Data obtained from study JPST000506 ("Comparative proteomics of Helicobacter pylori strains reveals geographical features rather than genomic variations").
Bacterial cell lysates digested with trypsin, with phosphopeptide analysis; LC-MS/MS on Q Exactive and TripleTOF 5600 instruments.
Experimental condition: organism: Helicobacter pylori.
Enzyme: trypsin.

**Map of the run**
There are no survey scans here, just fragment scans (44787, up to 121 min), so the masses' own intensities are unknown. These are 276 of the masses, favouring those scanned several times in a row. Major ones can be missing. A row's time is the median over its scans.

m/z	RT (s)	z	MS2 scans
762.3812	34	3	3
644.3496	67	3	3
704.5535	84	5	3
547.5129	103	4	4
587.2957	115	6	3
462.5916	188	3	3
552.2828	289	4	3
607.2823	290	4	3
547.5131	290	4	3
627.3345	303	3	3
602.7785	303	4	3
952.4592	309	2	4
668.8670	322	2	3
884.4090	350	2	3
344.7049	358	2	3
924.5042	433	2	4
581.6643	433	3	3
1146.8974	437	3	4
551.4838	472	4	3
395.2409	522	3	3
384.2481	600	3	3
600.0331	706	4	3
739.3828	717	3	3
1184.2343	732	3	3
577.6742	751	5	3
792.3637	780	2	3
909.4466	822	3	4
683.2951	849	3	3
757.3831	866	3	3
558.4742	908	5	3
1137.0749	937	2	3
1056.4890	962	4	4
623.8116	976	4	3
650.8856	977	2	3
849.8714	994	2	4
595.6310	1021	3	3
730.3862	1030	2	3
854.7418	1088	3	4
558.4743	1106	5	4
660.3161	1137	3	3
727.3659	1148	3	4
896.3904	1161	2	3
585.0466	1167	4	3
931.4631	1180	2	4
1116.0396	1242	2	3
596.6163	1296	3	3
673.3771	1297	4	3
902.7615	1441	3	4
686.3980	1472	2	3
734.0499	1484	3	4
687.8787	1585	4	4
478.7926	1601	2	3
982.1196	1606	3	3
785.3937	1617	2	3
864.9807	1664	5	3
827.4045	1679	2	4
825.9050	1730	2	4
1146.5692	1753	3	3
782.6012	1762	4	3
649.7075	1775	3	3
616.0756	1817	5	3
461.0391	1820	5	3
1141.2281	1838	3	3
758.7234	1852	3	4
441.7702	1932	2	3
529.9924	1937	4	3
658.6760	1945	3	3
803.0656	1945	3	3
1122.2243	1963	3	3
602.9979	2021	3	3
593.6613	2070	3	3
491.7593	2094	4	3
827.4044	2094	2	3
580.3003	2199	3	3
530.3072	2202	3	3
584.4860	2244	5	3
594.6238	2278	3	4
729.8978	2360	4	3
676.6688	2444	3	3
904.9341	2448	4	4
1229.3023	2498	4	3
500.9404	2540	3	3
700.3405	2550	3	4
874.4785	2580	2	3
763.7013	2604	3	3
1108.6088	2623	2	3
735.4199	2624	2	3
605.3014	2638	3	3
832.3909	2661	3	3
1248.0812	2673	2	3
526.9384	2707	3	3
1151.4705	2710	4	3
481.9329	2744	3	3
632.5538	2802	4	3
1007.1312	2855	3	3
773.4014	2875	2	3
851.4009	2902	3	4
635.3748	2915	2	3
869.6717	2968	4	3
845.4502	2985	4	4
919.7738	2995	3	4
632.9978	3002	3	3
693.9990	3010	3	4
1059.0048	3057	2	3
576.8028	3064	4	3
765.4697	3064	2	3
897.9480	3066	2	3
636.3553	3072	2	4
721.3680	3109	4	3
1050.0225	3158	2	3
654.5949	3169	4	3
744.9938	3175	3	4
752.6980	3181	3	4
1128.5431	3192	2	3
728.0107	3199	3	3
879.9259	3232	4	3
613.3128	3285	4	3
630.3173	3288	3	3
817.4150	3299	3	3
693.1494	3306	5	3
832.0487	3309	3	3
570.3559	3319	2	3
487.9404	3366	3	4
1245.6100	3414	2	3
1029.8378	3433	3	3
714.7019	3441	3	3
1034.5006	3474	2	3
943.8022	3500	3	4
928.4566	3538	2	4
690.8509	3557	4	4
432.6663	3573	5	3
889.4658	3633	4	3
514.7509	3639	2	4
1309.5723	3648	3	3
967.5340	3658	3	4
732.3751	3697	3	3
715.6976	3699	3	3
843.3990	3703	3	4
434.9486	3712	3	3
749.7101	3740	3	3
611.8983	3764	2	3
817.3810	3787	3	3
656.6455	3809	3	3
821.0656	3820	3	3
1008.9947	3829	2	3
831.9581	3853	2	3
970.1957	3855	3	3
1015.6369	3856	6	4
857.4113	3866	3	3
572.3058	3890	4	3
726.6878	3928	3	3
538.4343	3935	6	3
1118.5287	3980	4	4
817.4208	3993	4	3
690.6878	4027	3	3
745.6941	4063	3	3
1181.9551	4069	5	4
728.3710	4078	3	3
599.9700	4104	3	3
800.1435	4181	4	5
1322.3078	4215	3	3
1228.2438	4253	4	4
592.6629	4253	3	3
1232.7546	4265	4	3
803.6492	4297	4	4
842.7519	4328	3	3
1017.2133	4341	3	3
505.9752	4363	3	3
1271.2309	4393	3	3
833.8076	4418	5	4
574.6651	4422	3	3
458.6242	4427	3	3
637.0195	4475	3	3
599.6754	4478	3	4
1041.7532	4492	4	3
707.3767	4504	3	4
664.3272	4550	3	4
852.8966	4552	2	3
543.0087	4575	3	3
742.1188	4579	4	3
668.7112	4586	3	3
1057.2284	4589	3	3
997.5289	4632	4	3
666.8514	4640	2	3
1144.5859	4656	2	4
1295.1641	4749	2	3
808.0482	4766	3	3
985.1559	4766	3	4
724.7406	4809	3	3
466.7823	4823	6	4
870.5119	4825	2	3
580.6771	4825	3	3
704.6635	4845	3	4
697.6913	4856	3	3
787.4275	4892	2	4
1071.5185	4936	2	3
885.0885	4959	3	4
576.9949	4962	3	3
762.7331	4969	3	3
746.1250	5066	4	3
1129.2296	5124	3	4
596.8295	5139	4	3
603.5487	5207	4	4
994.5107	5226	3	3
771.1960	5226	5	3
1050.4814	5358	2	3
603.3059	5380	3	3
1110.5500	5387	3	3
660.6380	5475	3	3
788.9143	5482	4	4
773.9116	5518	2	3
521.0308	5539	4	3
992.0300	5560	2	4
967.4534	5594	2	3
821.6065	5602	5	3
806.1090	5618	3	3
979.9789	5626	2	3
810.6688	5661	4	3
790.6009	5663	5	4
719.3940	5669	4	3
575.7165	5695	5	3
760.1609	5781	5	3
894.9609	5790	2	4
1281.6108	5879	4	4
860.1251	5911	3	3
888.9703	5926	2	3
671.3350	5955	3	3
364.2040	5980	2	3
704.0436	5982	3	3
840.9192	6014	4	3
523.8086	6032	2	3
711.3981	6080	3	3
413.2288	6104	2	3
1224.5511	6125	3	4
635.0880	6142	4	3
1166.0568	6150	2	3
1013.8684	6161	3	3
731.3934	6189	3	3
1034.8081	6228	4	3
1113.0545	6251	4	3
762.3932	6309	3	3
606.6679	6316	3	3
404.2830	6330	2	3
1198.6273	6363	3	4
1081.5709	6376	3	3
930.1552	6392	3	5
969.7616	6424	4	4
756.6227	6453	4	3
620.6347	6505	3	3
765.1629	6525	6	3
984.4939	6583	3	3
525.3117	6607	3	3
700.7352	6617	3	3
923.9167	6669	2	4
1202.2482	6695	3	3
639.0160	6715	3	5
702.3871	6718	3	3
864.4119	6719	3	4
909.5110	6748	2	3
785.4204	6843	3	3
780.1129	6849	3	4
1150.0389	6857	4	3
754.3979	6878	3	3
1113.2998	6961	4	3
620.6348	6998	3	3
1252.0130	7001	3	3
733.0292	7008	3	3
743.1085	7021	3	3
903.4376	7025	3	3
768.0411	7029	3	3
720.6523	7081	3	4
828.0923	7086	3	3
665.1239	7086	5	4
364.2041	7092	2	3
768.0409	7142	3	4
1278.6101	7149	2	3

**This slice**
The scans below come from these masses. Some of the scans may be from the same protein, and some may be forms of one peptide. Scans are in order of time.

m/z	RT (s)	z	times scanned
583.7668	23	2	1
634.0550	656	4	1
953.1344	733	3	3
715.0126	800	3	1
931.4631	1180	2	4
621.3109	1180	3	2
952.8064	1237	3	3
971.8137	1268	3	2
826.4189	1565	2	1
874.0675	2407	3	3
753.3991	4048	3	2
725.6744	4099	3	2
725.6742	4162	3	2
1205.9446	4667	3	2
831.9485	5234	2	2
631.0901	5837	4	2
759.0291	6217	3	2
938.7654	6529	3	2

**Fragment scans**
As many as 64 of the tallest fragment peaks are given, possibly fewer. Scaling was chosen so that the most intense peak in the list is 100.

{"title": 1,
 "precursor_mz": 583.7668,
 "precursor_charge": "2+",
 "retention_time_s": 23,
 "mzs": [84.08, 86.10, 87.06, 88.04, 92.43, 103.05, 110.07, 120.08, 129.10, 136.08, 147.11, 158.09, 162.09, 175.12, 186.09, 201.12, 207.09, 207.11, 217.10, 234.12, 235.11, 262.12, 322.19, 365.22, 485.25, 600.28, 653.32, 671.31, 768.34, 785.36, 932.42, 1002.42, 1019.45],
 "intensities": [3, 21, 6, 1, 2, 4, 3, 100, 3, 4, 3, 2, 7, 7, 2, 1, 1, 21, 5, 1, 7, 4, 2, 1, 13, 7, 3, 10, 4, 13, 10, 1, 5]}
Best hit: FSFNADYFR 99%
From: TonB-dependent receptor family protein (F7218_02790, A0A7K1NZE2)
Explained peaks: Imm-F (120.08), a2 (207.11), y3 (485.25), y6 (785.36), y7 (932.42), y5 (671.31), y1 (175.12), b2 (235.11), y4 (600.28), Imm-N (87.06), y8 (1019.45), b2-H2O (217.10), int(FN) (262.12), y6-NH3 (768.34), Imm-Y (136.08), y2 (322.19), int(NA) (186.09), y1-NH3 (158.09), int(FN-CO) (234.12), Imm-D (88.04)

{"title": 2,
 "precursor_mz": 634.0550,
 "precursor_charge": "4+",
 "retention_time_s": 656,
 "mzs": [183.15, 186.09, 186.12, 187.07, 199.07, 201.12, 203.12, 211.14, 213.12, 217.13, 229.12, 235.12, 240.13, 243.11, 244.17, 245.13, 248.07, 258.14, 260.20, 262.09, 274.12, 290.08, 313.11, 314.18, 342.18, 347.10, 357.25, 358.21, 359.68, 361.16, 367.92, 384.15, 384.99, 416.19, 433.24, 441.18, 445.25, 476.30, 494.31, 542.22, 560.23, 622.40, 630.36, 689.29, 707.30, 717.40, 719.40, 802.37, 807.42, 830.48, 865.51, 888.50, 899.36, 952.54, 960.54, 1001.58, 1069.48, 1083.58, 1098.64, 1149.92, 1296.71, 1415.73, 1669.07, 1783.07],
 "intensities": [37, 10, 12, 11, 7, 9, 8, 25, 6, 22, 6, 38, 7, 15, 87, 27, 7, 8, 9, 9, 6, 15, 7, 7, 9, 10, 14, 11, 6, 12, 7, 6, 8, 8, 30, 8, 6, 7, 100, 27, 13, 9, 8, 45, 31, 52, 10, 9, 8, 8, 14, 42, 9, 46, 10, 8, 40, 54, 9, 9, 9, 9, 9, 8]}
Best hit: TSGEGAGFLC[+57.0215]EGANVMSGWKPHIK 90%
From: TonB-dependent receptor family protein (F7218_02790, A0A7K1NZE2)
Explained peaks: y4 (494.31), y9 (1083.58), y8 (952.54), b8-H2O (689.29), b8 (707.30), b7-H2O (542.22), int(GAN) (243.11), y7 (865.51), b7 (560.23), int(GAG) (186.09), int(C[+57.0215]EG) (347.10), b9-H2O (802.37), int(GANV) (342.18), y5 (622.40), y11 (1296.71), y2 (260.20), int(ANVM) (416.19), y4-H2O (476.30)

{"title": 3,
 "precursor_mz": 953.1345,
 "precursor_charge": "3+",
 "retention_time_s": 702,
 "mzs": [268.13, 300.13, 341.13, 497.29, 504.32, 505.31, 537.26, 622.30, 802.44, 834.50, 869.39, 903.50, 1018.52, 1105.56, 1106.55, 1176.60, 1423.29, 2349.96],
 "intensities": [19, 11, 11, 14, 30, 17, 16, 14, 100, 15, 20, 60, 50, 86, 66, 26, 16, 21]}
Best hit: GSLSNLNNTYNSITTTASN[+0.9840]TPNSPFLK 60%
From: Putative Outer membrane protein (A0A6F8EKS1), if the peptide is right
Explained peaks: y7 (802.44), y10 (1105.56), y10 13C (1106.55), y8 (903.50), y9 (1018.52), y4 (504.32), y11 (1176.60), y4 13C (505.31)

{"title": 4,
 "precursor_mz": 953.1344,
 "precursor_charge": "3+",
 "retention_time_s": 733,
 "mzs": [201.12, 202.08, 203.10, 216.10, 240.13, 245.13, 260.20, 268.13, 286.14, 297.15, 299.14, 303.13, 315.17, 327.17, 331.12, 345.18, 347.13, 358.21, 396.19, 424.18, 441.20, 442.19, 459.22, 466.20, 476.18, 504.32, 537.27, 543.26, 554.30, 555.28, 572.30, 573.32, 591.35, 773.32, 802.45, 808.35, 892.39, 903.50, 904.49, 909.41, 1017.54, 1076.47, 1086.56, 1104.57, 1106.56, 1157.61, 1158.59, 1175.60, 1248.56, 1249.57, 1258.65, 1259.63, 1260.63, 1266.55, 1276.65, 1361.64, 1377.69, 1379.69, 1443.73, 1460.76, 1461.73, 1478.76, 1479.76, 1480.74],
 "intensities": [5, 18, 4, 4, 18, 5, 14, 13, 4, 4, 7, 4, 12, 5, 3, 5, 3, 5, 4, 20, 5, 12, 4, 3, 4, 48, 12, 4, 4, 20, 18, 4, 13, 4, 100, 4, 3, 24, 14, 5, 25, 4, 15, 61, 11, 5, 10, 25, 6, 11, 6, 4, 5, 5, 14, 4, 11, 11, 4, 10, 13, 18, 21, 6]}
Best hit: GSLSNLNN[+0.9840]TYNSITTTASNTPNSPFLK 40% or GSLSNLN[+0.9840]NTYNSITTTASNTPNSPFLK 35% or GSLSNLNNTYN[+0.9840]SITTTASNTPNSPFLK 20%
The peaks do not settle the modification site.
From: Putative Outer membrane protein (A0A6F8EKS1)
Explained peaks under the best match: y7 (802.45), y10 (1104.57), y4 (504.32), y11 (1175.60), y9 (1017.54), y8 (903.50), y14 13C (1479.76), b6-NH3 (555.28), int(SN) (202.08), y14 (1478.76), b3-H2O (240.13), b6 (572.30), y12 (1276.65), y8 13C (904.49), y2 (260.20), y5 (591.35), y14-NH3 (1461.73), b5-NH3 (442.19), int(LSN) (315.17), y13 (1377.69), y11-NH3 (1158.59), int(PNS) (299.14), y14 13C2 (1480.74), b12-H2O (1248.56), y12-H2O (1258.65), y12-NH3 13C (1260.63), int(PF) (245.13), b12 (1266.55), b4-H2O (327.17), int(PFL) (358.21), b4 (345.18), int(SL) (201.12), y11-H2O (1157.61), int(NT) (216.10), int(PNSPF) (543.26), y12-NH3 (1259.63), int(PNSP) (396.19), b13-H2O (1361.64), int(LSN-H2O) (297.15), b6-H2O (554.30), int(SNT) (303.13), int(TT) (203.10), b5 (459.22), int(TYNS) (466.20), int(NN[+0.9840]T) (331.12)

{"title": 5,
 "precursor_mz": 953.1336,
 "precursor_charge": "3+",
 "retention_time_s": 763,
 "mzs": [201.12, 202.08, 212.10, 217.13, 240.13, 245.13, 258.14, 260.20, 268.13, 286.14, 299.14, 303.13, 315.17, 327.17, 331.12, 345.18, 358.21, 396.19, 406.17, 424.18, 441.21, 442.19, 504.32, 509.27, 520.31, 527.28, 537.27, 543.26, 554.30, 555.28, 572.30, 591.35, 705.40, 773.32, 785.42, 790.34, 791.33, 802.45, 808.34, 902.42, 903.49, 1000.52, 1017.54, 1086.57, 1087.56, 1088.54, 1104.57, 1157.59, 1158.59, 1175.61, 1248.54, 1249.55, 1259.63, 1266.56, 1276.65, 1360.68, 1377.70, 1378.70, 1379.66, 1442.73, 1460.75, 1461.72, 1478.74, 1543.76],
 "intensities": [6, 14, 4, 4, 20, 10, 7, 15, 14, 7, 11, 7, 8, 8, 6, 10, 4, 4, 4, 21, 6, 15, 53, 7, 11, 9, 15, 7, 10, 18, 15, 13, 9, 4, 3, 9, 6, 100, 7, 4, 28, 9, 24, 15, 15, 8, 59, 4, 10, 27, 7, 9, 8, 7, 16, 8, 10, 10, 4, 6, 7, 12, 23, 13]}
Best hit: GSLSNLNN[+0.9840]TYNSITTTASNTPNSPFLK 55% or GSLSNLN[+0.9840]NTYNSITTTASNTPNSPFLK 40%
The peaks do not settle the modification site.
From: Putative Outer membrane protein (A0A6F8EKS1)
Explained peaks under the best match: y7 (802.45), y10 (1104.57), y4 (504.32), y8 (903.49), y11 (1175.61), y9 (1017.54), y14 (1478.74), b3-H2O (240.13), b6-NH3 (555.28), y12 (1276.65), b5-NH3 (442.19), b6 (572.30), y2 (260.20), int(SN) (202.08), y5 (591.35), y14-NH3 (1461.72), int(PNS) (299.14), y11-NH3 (1158.59), b4 (345.18), b6-H2O (554.30), int(PF) (245.13), y13 13C (1378.70), y13 (1377.70), y9-NH3 (1000.52), b12-H2O 13C (1249.55), y6 (705.40), b4-H2O (327.17), y12-NH3 (1259.63), int(LSN) (315.17), y13-NH3 (1360.68), int(SNT) (303.13), b12-H2O (1248.54), b12 (1266.56), b3 (258.14), int(PNSPF) (543.26), y9 2+ (509.27), int(SL) (201.12), b5-H2O (441.21), int(NN[+0.9840]T) (331.12), y11-H2O (1157.59), int(PNSP) (396.19), b9 (902.42), int(PN) (212.10), int(PFL) (358.21), int(PF-CO) (217.13), y7-NH3 (785.42)

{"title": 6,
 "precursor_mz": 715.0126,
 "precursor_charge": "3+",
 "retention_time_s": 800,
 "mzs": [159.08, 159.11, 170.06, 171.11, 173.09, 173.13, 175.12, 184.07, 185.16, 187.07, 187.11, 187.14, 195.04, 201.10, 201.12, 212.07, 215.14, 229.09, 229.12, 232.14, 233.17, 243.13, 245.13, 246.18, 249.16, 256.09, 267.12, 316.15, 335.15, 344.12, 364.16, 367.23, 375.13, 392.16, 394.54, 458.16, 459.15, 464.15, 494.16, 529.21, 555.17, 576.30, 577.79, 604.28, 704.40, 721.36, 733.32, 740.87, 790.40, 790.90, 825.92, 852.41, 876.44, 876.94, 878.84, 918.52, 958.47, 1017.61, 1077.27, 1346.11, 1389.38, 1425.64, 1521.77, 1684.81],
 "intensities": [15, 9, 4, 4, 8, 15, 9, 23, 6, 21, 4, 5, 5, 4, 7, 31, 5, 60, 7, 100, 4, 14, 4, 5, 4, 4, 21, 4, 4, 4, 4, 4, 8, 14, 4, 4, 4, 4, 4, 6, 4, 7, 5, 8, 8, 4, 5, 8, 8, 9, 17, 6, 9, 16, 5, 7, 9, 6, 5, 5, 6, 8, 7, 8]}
Best hit: NNYTAVYLSDRIEAWDGR 99%
From: TonB-dependent receptor family protein (F7218_02790, A0A7K1NZE2)
Explained peaks: y2 (232.14), b2 (229.09), b2-NH3 (212.07), y14 2+ (825.92), y15 2+ 13C (876.94), int(LS-CO) (173.13), int(IE) (243.13), b3 (392.16), y1 (175.12), y15 2+ (876.44), y13 2+ 13C (790.90), int(TA) (173.09), b3-NH3 (375.13), y12 2+ (740.87), y5 (604.28), y13 2+ (790.40), int(LS) (201.12), int(IE-CO) (215.14), y6 (733.32), a2 (201.10), a3 (364.16), int(AV) (171.11), int(LSD) (316.15)

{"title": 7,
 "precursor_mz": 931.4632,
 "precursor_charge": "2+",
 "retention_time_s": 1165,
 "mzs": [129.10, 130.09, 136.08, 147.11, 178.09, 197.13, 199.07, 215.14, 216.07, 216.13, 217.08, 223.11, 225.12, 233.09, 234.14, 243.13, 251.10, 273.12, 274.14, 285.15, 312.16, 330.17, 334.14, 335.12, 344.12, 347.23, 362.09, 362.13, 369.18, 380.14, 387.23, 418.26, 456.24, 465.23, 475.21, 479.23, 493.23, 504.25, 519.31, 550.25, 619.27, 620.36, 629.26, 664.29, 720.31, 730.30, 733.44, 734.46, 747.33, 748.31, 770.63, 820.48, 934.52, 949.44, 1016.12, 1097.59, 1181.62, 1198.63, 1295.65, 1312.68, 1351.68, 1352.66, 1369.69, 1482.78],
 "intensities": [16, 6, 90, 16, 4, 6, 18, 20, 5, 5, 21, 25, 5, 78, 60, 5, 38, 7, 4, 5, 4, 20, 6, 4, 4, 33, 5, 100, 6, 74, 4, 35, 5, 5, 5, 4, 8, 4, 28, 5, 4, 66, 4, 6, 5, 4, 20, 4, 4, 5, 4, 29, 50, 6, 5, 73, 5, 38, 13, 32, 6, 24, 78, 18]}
Best hit: YSELGNTYNSITTALSK 99%
From: Helicobacter outer membrane protein (HPATCC43504_01085, A0AAD1DB28)
Explained peaks: b3-H2O (362.13), Imm-Y (136.08), y13 (1369.69), b2-H2O (233.09), b3 (380.14), y10 (1097.59), y6 (620.36), y2 (234.14), y9 (934.52), y11 (1198.63), b2 (251.10), y4 (418.26), y3 (347.23), y12 (1312.68), y8 (820.48), y5 (519.31), a2 (223.11), y13-NH3 (1352.66), int(SE) (217.08), y7 (733.44), int(SEL) (330.17), int(IT) (215.14), int(SE-H2O) (199.07), y14 (1482.78), y1-H2O (129.10), y1 (147.11), y12-NH3 (1295.65), b4 (493.23), int(GNT) (273.12), b6 (664.29), y13-H2O (1351.68), int(IT-H2O) (197.13), y1-NH3 (130.09), a4 (465.23), b4-H2O (475.21), y11-NH3 (1181.62), int(EL) (243.13), y2-H2O (216.13), b7-NH3 (748.31), int(EL-H2O) (225.12), int(LGN) (285.15), b5 (550.25), b7-H2O (747.33), int(TTA) (274.14), y7 13C (734.46), int(ITTA) (387.23), int(SEL-H2O) (312.16)

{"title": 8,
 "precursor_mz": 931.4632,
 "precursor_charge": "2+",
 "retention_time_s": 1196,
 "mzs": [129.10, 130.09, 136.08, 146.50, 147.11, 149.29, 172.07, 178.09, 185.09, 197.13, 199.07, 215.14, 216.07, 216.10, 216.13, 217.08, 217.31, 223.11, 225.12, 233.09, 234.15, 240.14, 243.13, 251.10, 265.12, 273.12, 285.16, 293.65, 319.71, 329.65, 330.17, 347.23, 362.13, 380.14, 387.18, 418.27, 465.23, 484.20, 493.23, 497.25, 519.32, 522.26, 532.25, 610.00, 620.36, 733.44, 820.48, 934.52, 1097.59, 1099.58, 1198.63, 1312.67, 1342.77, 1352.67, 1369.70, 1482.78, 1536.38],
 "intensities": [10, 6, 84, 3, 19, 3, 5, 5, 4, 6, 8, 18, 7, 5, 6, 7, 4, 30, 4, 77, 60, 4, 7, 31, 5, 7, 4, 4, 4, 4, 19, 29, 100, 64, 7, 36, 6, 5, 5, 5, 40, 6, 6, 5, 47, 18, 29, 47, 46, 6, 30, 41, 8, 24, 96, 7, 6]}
Same precursor as scan 7. Recurring here: scan 7's y7, y8, y9, y10, y11, y12, y13 and y14.
Best hit: YSELGNTYNSITTALSK 99%
From: Helicobacter outer membrane protein (HPATCC43504_01085, A0AAD1DB28)
Explained peaks: b3-H2O (362.13), y13 (1369.70), Imm-Y (136.08), b2-H2O (233.09), b3 (380.14), y2 (234.15), y6 (620.36), y9 (934.52), y10 (1097.59), y12 (1312.67), y5 (519.32), y4 (418.27), b2 (251.10), a2 (223.11), y11 (1198.63), y3 (347.23), y8 (820.48), y13-NH3 (1352.67), y1 (147.11), int(SEL) (330.17), y7 (733.44), int(IT) (215.14), y1-H2O (129.10), int(SE-H2O) (199.07), y14 (1482.78), int(SE) (217.08), int(EL) (243.13), int(SELG) (387.18), int(GNT) (273.12), y1-NH3 (130.09), b5-H2O (532.25), y2-H2O (216.13), int(IT-H2O) (197.13), a4 (465.23), int(GN) (172.07), int(NT) (216.10), b4 (493.23), int(TY) (265.12), int(LGN) (285.16), int(EL-H2O) (225.12)

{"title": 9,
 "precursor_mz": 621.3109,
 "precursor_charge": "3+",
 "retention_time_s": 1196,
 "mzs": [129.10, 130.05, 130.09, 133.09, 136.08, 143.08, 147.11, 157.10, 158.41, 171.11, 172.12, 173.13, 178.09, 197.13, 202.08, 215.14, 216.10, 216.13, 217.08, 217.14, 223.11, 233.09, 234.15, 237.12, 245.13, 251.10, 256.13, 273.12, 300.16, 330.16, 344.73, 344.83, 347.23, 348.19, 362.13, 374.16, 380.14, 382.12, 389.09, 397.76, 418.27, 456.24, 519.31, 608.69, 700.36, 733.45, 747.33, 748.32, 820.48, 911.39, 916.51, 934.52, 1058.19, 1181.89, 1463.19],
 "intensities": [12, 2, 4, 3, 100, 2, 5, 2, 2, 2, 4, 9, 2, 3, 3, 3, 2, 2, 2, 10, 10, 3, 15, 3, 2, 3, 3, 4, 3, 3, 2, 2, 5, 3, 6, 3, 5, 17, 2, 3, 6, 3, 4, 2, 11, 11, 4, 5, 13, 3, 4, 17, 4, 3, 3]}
The same neutral mass as scan 7, at another charge. Recurring here: that scan's y1, y2, y3, y4, y5, y7, y8 and y9.
Best hit: YSELGNTYNSITTALSK 99%
From: Helicobacter outer membrane protein (HPATCC43504_01085, A0AAD1DB28)
Explained peaks: Imm-Y (136.08), y9 (934.52), y2 (234.15), y8 (820.48), y1-H2O (129.10), y7 (733.45), a2 (223.11), b3-H2O (362.13), y4 (418.27), y3 (347.23), b7-NH3 (748.32), b3 (380.14), y1 (147.11), y5 (519.31), y9-H2O (916.51), b7-H2O (747.33), y1-NH3 (130.09), int(GNT) (273.12), b2-H2O (233.09), b8-NH3 (911.39), int(SEL) (330.16), int(IT-H2O) (197.13), b2 (251.10), int(IT) (215.14), int(NS) (202.08), int(ELG) (300.16), int(SE) (217.08), int(NT) (216.10), int(LG) (171.11), y2-H2O (216.13)

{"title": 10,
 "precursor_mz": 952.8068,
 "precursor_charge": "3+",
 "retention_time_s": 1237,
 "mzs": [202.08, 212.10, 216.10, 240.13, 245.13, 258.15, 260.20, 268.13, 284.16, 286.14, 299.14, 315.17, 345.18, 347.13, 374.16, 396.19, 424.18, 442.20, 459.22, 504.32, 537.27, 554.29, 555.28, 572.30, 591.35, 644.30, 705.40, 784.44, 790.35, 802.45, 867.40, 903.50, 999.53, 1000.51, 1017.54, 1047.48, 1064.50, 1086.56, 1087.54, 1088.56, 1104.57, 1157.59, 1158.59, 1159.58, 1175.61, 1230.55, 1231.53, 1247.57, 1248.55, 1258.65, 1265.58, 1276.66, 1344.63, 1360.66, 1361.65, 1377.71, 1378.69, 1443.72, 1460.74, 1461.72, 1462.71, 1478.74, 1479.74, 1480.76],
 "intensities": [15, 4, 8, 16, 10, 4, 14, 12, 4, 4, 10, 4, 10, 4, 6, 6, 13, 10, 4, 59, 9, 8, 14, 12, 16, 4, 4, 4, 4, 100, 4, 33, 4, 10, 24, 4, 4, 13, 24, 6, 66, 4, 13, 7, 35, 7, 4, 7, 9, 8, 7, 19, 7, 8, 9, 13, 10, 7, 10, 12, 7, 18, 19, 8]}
Best hit: GSLSNLNNTYNSITTTASNTPNSPFLK 99%
From: Putative Outer membrane protein (A0A6F8EKS1)
Explained peaks: y7 (802.45), y10 (1104.57), y4 (504.32), y11 (1175.61), y8 (903.50), y9 (1017.54), y10-NH3 (1087.54), y12 (1276.66), y14 13C (1479.74), y14 (1478.74), b3-H2O (240.13), y5 (591.35), int(SN) (202.08), b6-NH3 (555.28), y2 (260.20), y11-NH3 (1158.59), y13 (1377.71), y10-H2O (1086.56), b6 (572.30), y14-H2O 13C (1461.72), b4 (345.18), int(PNS) (299.14), b5-NH3 (442.20), y9-NH3 (1000.51), int(PF) (245.13), y14-H2O (1460.74), b13-NH3 (1361.65), b12-NH3 (1248.55), int(NT) (216.10), b6-H2O (554.29), y14 13C2 (1480.76), b13-H2O (1360.66), y12-H2O (1258.65), b12-H2O (1247.57), b12 (1265.58), y14-H2O 13C2 (1462.71), y11-NH3 13C (1159.58), y10-NH3 13C (1088.56), int(PNSP) (396.19), int(TASN) (374.16), y11-H2O (1157.59), y6 (705.40), int(PN) (212.10), y9-H2O (999.53), b10-NH3 (1047.48), b10 (1064.50), int(LSN) (315.17), b5 (459.22), y7-H2O (784.44), b3 (258.15)

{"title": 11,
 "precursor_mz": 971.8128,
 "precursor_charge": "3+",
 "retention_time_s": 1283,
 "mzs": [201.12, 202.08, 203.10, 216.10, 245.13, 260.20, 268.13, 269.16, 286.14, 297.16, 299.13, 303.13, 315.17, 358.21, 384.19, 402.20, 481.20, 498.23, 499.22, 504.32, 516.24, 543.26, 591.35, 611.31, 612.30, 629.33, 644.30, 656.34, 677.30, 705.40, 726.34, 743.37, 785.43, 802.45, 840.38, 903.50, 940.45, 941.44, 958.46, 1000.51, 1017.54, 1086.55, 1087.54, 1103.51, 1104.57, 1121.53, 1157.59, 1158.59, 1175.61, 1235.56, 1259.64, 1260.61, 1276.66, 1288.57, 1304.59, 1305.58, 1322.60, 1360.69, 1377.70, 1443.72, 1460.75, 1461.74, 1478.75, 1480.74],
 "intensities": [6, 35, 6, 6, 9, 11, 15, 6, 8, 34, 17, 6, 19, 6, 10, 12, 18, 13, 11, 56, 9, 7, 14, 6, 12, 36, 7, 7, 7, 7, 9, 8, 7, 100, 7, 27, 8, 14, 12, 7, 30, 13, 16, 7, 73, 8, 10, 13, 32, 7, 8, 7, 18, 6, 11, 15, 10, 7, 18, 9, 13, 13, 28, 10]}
Compared with scan 10, this peptide measures about 57.02 Da heavier. Recurring here: scan 10's y7, y8, y9, y10, y11, y12, y13 and y14. Shifted by that mass: scan 10's b3 to 315.17, b4 to 402.20, b5 to 516.24, b6 to 629.33, b10 to 1121.53.
Best hit: [+57.0215]-GSLSNLNNTYNSITTTASNTPNSPFLK 65%
From: Putative Outer membrane protein (A0A6F8EKS1), if the peptide is right
Explained peaks: y7 (802.45), y10 (1104.57), y4 (504.32), b6 (629.33), b2 (202.08), b3-H2O (297.16), y11 (1175.61), y9 (1017.54), y14 (1478.75), y8 (903.50), b3 (315.17), y13 (1377.70), y12 (1276.66), int(PNS) (299.13), y10-NH3 (1087.54), b12-NH3 (1305.58), b9-NH3 (941.44), y5 (591.35), y14-NH3 (1461.74), b5-H2O (498.23), y10-H2O (1086.55), y14-H2O (1460.75), y11-NH3 (1158.59), b4 (402.20), b9 (958.46), b6-NH3 (612.30), y2 (260.20), b12-H2O (1304.59), b5-NH3 (499.22), y11-H2O (1157.59), b12 (1322.60), b4-H2O (384.19), b5 (516.24), int(PF) (245.13), b7-NH3 (726.34), y12-NH3 (1259.64), b9-H2O (940.45), b10 (1121.53), b7 (743.37), y13-NH3 (1360.69), y9-NH3 (1000.51), int(PNSPFL) (656.34), b8-NH3 (840.38), int(PNSPF) (543.26), y6 (705.40), b11 (1235.56), b10-H2O (1103.51), y7-NH3 (785.43), int(SNT) (303.13), int(PFL) (358.21), int(NT) (216.10), b6-H2O (611.31), int(TT) (203.10), int(SL) (201.12)

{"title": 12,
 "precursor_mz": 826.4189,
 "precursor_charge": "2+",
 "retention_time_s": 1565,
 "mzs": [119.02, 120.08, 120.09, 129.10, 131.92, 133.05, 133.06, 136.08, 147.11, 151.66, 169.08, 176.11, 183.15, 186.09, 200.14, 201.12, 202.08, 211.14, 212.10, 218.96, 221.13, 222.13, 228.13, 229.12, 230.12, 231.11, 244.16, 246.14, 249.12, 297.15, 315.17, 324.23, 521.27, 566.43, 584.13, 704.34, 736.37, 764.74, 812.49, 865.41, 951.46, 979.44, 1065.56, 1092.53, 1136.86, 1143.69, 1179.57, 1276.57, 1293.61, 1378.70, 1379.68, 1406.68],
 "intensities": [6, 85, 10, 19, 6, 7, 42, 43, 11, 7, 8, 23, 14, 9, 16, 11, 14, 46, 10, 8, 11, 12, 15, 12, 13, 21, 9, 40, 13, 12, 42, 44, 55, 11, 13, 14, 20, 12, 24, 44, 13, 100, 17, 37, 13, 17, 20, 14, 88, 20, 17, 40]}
Best hit: RLSDTYENLSNLLN 99%
From: Putative Outer membrane protein (A0A6F8EKS1)
Explained peaks: b8 (979.44), b11 (1293.61), b7 (865.41), Imm-Y (136.08), int(NLS) (315.17), y1 (133.06), y2 (246.14), b12 (1406.68), b9 (1092.53), a12 (1378.70), b10 (1179.57), b6 (736.37), a12 13C (1379.68), y2-H2O (228.13), int(SN) (202.08), b11-NH3 (1276.57), a8 (951.46), y2-NH3 (229.12), int(NLS-H2O) (297.15), int(LS) (201.12)

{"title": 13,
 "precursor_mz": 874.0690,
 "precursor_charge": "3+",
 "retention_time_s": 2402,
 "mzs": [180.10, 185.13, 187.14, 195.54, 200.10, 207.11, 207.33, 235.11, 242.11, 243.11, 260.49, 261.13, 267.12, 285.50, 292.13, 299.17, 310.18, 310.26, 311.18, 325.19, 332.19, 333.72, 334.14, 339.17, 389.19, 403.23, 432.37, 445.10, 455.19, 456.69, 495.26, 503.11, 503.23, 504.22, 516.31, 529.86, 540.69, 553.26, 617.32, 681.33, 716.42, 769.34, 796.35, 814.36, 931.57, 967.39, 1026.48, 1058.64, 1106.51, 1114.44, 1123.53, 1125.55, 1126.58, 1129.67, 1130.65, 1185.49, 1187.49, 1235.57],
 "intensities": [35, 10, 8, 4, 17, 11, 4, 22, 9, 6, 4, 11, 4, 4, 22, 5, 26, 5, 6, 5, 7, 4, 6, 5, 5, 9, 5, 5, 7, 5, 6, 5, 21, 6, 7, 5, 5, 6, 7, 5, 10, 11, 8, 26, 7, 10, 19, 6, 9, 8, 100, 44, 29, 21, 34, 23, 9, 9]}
Best hit: AYYQYYDFAIAQPGSLSEQDYK 90%
From: TonB-dependent receptor family protein (F7218_02790, A0A7K1NZE2)
Explained peaks: y10 (1123.53), y2 (310.18), b9 (1185.49), b2 (235.11), y9 (1026.48), y6 (769.34), a2 (207.11), b7 (967.39), int(PGS) (242.11), int(FAIA) (403.23), y10-NH3 (1106.51), b8 (1114.44), int(YYQ) (455.19), int(FAI) (332.19), int(DFA) (334.14), y4 (553.26), y2 13C (311.18)

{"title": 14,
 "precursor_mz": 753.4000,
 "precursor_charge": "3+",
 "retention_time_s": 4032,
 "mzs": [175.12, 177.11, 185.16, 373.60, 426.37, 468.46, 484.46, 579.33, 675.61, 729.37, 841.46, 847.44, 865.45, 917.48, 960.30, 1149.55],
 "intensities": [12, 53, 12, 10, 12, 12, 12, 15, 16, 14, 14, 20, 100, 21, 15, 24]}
Best hit: IPTINTNYYSLLGTQLQYR 60%
From: Putative Outer membrane protein (A0A6F8EKS1), if the peptide is right
Explained peaks: y7 (865.45), b10-H2O (1149.55), b8 (917.48), y7-H2O (847.44), y4 (579.33), y1 (175.12)

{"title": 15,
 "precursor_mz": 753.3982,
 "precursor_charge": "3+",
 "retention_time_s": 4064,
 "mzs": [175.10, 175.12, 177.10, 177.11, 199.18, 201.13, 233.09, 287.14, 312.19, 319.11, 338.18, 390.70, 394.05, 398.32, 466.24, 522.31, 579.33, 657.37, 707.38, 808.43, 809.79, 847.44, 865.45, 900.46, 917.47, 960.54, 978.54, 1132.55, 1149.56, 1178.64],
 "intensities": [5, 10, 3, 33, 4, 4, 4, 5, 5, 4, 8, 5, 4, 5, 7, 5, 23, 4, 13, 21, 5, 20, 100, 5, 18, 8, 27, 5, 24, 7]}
Best hit: IPTINTNYYSLLGTQLQYR 99%
From: Putative Outer membrane protein (A0A6F8EKS1)
Explained peaks: y7 (865.45), y8 (978.54), b10-H2O (1149.56), y4 (579.33), y6 (808.43), y7-H2O (847.44), b8 (917.47), y5 (707.38), y1 (175.12), y2 (338.18), y10 (1178.64), y3 (466.24), b3 (312.19), int(GTQ) (287.14), int(SL) (201.13)

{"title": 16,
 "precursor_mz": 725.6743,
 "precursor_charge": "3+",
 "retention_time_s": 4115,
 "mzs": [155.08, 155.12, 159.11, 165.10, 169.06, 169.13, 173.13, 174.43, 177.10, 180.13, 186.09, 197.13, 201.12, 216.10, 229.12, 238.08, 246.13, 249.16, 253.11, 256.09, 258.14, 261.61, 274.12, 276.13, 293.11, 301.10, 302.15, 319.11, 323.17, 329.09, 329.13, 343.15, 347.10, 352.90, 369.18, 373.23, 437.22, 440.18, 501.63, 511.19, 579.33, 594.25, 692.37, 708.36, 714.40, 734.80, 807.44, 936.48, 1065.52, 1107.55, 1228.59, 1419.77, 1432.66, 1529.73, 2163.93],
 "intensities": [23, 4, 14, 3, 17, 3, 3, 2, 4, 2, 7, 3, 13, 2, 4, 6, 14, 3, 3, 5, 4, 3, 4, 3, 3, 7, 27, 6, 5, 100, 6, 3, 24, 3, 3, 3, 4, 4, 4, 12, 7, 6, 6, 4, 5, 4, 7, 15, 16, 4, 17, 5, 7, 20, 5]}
Best hit: EGC[+57.0215]LSVPGFYEEVERFEK 99%
From: Peptide deformylase (def, A0A0L0PUS8)
Explained peaks: b3-H2O (329.09), int(PGF) (302.15), b3 (347.10), int(PG) (155.08), y12 (1529.73), b2-H2O (169.06), y9 (1228.59), y8 (1065.52), y7 (936.48), int(C[+57.0215]L-CO) (246.13), int(LS) (201.12), y4 (579.33), y6 (807.44), y11 (1432.66), a3 (319.11), int(PGFYE) (594.25), y2-H2O (258.14), int(FYE) (440.18), y5 (708.36), int(C[+57.0215]L) (274.12), int(EV) (229.12), int(YE) (293.11), int(LS-CO) (173.13), int(VP-CO) (169.13), int(VP) (197.13)

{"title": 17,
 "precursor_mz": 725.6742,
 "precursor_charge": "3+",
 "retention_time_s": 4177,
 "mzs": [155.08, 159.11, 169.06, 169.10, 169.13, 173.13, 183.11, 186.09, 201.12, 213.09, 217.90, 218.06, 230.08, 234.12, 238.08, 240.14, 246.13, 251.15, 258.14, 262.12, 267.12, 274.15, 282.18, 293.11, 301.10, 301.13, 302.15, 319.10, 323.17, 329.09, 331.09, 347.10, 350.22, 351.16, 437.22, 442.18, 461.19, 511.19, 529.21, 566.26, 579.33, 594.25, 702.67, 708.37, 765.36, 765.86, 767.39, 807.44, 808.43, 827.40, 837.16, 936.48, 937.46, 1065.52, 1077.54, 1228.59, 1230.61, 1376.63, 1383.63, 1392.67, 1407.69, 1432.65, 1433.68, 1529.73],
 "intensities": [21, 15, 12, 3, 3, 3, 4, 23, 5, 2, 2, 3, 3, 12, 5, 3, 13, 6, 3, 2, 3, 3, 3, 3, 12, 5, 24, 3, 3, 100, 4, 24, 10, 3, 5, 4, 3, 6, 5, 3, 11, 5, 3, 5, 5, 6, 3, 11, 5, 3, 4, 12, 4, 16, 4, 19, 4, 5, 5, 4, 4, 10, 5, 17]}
Same precursor as scan 16. The peaks in common include scan 16's b3, y4, y5, y6, y7, y8, y9 and y12.
Best hit: EGC[+57.0215]LSVPGFYEEVERFEK 99%
From: Peptide deformylase (def, A0A0L0PUS8)
Explained peaks: b3-H2O (329.09), b3 (347.10), int(PGF) (302.15), int(PG) (155.08), y9 (1228.59), y12 (1529.73), y8 (1065.52), y7 (936.48), b2-H2O (169.06), y6 (807.44), y4 (579.33), y12 2+ 13C (765.86), int(LS) (201.12), y5 (708.37), int(PGFYE) (594.25), y12 2+ (765.36), b5-H2O (529.21), y6 13C (808.43), b4-H2O (442.18), int(LS-H2O) (183.11), int(YE) (293.11), a3 (319.10), y2-H2O (258.14), int(LS-CO) (173.13), int(GC[+57.0215]) (218.06)

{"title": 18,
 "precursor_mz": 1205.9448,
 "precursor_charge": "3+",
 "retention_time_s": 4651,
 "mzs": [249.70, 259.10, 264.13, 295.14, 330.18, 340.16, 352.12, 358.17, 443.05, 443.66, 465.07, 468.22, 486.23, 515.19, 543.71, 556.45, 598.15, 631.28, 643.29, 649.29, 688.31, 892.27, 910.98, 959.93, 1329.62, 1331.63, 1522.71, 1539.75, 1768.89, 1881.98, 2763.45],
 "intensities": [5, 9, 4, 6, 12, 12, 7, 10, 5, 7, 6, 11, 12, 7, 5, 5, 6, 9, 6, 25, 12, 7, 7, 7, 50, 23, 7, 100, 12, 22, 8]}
Best hit: GGGSVQYGPNTYGGIVNIITKPIPTQWENQAAER 90%
From: TonB-dependent receptor family protein (F7218_02790, A0A7K1NZE2)
Explained peaks: y13 (1539.75), y11 (1329.62), b7 (649.29), y16 (1881.98), y15 (1768.89), a5 (330.18), b5-H2O (340.16), b6 (486.23), b6-H2O (468.22), b5 (358.17), b4 (259.10), b7-H2O (631.28)

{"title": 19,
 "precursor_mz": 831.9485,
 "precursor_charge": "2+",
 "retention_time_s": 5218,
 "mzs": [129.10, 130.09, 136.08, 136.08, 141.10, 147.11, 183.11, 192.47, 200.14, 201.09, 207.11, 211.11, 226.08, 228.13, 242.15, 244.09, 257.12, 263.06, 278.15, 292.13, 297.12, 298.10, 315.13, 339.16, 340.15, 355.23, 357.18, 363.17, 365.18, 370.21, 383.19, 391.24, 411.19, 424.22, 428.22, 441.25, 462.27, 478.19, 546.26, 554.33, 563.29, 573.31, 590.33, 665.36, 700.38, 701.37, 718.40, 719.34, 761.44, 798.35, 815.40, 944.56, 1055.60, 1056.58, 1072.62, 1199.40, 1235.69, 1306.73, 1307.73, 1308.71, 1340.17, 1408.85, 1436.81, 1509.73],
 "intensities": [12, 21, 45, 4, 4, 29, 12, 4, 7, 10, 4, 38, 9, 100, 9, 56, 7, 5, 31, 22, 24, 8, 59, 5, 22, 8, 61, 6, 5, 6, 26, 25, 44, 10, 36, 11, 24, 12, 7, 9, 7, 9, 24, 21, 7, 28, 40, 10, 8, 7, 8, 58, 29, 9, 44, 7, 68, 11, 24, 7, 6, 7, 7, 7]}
Best hit: LNEAYQILQTALKTG 90%
From: Adhesin-binding fucosylated histo-blood group antigen (babB, Q7WV82)
Explained peaks: b2 (228.13), y11 (1235.69), b3 (357.18), int(NEA) (315.13), y9 (944.56), int(NE) (244.09), Imm-Y (136.08), b4-NH3 (411.19), y10 (1072.62), y7 (718.40), b2-NH3 (211.11), b4 (428.22), y10-NH3 (1055.60), y7-NH3 (701.37), y6 (590.33), int(NEA-H2O) (297.12), b3-NH3 (340.15), int(YQ) (292.13), int(NEAY) (478.19), y12 (1306.73), b6 (719.34), int(EA) (201.09), int(QI) (242.15), int(NE-H2O) (226.08), y6-NH3 (573.31), b7-NH3 (815.40), int(QIL) (355.23), a2 (200.14), y7-H2O (700.38), int(AYQ) (363.17), b3-H2O (339.16)

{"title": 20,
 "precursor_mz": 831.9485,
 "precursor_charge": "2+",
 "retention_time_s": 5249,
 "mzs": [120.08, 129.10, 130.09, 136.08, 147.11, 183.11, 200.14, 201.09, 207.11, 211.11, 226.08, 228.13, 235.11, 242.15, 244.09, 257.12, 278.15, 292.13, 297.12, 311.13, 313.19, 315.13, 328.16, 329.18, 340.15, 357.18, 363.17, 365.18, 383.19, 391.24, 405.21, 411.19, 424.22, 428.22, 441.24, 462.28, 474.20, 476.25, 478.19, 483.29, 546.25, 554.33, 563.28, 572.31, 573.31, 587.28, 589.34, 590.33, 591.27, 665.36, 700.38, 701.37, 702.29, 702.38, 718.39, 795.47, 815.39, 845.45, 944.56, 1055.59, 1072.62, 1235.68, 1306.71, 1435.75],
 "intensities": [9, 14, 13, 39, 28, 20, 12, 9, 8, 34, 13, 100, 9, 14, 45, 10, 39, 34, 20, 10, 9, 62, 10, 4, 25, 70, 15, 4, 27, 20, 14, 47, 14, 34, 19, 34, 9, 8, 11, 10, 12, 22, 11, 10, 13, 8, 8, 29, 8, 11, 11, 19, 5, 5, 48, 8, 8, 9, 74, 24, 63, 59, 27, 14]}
The same precursor as scan 19. Shared peaks include scan 19's b3, b4, y6, y7, y9, y10, y11 and y12.
Best hit: LNEAYQILQTALKTG 90%
From: Adhesin-binding fucosylated histo-blood group antigen (babB, Q7WV82)
Explained peaks: b2 (228.13), y9 (944.56), b3 (357.18), y10 (1072.62), int(NEA) (315.13), y11 (1235.68), y7 (718.39), b4-NH3 (411.19), int(NE) (244.09), Imm-Y (136.08), b4 (428.22), b2-NH3 (211.11), int(YQ) (292.13), y6 (590.33), y12 (1306.71), b3-NH3 (340.15), y10-NH3 (1055.59), int(NEA-H2O) (297.12), y7-NH3 (701.37), y13 (1435.75), int(QI) (242.15), int(YQI) (405.21), int(NE-H2O) (226.08), y6-NH3 (573.31), a2 (200.14), int(NEAY) (478.19), y7-H2O (700.38), a5 (563.28), y6-H2O (572.31), int(EA) (201.09), int(AY) (235.11), int(AYQI) (476.25), b7-NH3 (815.39), b5 (591.27), int(AY-CO) (207.11), b6-NH3 (702.29), a3 (329.18)

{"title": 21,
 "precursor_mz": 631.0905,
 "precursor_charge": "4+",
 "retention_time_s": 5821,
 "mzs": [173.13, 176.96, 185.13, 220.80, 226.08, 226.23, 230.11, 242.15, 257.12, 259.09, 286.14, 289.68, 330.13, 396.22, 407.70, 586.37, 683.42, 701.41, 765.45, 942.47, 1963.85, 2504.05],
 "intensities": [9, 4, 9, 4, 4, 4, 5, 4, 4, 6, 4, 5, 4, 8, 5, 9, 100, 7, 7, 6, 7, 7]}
Best hit: ALTQQANQSIEEALQNVPGLQIR 60%
From: TonB-dependent receptor family protein (F7218_02790, A0A7K1NZE2), if the peptide is right
Explained peaks: y6 (683.42), y5 (586.37), b2 (185.13), b4-H2O (396.22), y7-NH3 (765.45), b9 (942.47), int(EE) (259.09), int(TQ) (230.11), int(QQ) (257.12), int(LQ) (242.15), int(EEA) (330.13)

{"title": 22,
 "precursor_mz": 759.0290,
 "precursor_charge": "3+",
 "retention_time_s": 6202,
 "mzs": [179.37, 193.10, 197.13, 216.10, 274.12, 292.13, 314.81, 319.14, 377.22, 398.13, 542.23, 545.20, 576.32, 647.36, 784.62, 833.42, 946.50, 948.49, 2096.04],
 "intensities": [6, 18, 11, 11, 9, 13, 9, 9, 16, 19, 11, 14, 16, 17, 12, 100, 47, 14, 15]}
Best hit: EDNGFFISAGYQIGEAAQMVK 90%
From: Putative Outer membrane protein (A0A6F8EKS1)
Explained peaks: y8 (833.42), y9 (946.50), b4-H2O (398.13), y6 (647.36), y5 (576.32), y3 (377.22), b5-H2O (545.20), int(YQ) (292.13), int(SAG) (216.10), int(NGF) (319.14)

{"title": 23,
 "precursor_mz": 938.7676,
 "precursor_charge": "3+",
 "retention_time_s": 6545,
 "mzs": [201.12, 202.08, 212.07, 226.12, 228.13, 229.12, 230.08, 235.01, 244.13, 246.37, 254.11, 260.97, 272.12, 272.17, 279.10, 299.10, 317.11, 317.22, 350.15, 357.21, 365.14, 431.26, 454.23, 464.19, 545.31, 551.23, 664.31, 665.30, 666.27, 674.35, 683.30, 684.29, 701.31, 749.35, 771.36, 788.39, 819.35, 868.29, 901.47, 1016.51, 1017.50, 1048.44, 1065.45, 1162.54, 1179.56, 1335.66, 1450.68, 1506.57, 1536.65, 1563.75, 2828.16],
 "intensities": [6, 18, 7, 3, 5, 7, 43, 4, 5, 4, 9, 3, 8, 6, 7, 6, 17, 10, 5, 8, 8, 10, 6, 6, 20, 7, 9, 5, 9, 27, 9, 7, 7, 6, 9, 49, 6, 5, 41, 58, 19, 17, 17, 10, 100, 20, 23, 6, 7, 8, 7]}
Best hit: DNSPSSISNYWLDGVYDINENNGIK 99%
From: TonB-dependent receptor family protein (F7218_02790, A0A7K1NZE2)
Explained peaks: y10 (1179.56), y9 (1016.51), y7 (788.39), b2 (230.08), y8 (901.47), y6 (674.35), y13 (1450.68), y5 (545.31), y12 (1335.66), y9 13C (1017.50), a2 (202.08), b10 (1065.45), b3 (317.11), y10-NH3 (1162.54), y4 (431.26), y3 (317.22), b7-H2O (683.30), int(SPS-H2O) (254.11), y7-NH3 (771.36), int(SNY) (365.14), y14 (1563.75), int(SPS) (272.12), int(YD) (279.10), b7-NH3 (684.29), int(LD) (229.12), b2-H2O (212.07), b14 (1536.65), b7 (701.31), int(SI) (201.12), b3-H2O (299.10), int(NYW) (464.19), int(YW) (350.15), int(IN) (228.13)

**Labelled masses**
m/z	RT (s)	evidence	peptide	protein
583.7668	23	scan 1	FSFNADYFR	TonB-dependent receptor family protein (A0A7K1NZE2)
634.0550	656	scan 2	TSGEGAGFLC[+57.0215]EGANVMSGWKPHIK	TonB-dependent receptor family protein (A0A7K1NZE2)
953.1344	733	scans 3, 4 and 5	GSLSNLNNTYNSITTTASN[+0.9840]TPNSPFLK (uncertain)	Putative Outer membrane protein (A0A6F8EKS1), if the peptide is right
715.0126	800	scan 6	NNYTAVYLSDRIEAWDGR	TonB-dependent receptor family protein (A0A7K1NZE2)
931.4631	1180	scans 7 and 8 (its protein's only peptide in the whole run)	YSELGNTYNSITTALSK	Helicobacter outer membrane protein (A0AAD1DB28) (rests on one peptide)
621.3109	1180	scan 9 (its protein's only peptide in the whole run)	YSELGNTYNSITTALSK	Helicobacter outer membrane protein (A0AAD1DB28) (rests on one peptide)
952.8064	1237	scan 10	GSLSNLNNTYNSITTTASNTPNSPFLK	Putative Outer membrane protein (A0A6F8EKS1)
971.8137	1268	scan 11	[+57.0215]-GSLSNLNNTYNSITTTASNTPNSPFLK (uncertain)	Putative Outer membrane protein (A0A6F8EKS1), if the peptide is right
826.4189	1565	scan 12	RLSDTYENLSNLLN	Putative Outer membrane protein (A0A6F8EKS1)
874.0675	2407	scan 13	AYYQYYDFAIAQPGSLSEQDYK	TonB-dependent receptor family protein (A0A7K1NZE2)
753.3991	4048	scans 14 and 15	IPTINTNYYSLLGTQLQYR	Putative Outer membrane protein (A0A6F8EKS1)
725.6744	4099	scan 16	EGC[+57.0215]LSVPGFYEEVERFEK	def
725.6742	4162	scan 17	EGC[+57.0215]LSVPGFYEEVERFEK	def
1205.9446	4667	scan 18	GGGSVQYGPNTYGGIVNIITKPIPTQWENQAAER	TonB-dependent receptor family protein (A0A7K1NZE2)
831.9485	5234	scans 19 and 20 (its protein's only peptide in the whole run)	LNEAYQILQTALKTG	babB (rests on one peptide)
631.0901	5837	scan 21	ALTQQANQSIEEALQNVPGLQIR (uncertain)	TonB-dependent receptor family protein (A0A7K1NZE2), if the peptide is right
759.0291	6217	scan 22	EDNGFFISAGYQIGEAAQMVK	Putative Outer membrane protein (A0A6F8EKS1)
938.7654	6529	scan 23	DNSPSSISNYWLDGVYDINENNGIK	TonB-dependent receptor family protein (A0A7K1NZE2)

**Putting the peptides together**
- Scans 1, 2, 6, 13, 18 and 23: 6 peptides of TonB-dependent receptor family protein (F7218_02790, A0A7K1NZE2). These scans cover residues 164-197, 261-307, 458-481, 493-510 and 611-619 of its 841 residues. Scan 21 may belong here too.
- Scans 4, 5, 10, 12, 15 and 22: 4 peptides of Putative Outer membrane protein (A0A6F8EKS1). These scans cover residues 33-53, 60-73, 459-485 and 683-701 of its 714 residues. Scans 3, 11 and 14 may belong here too.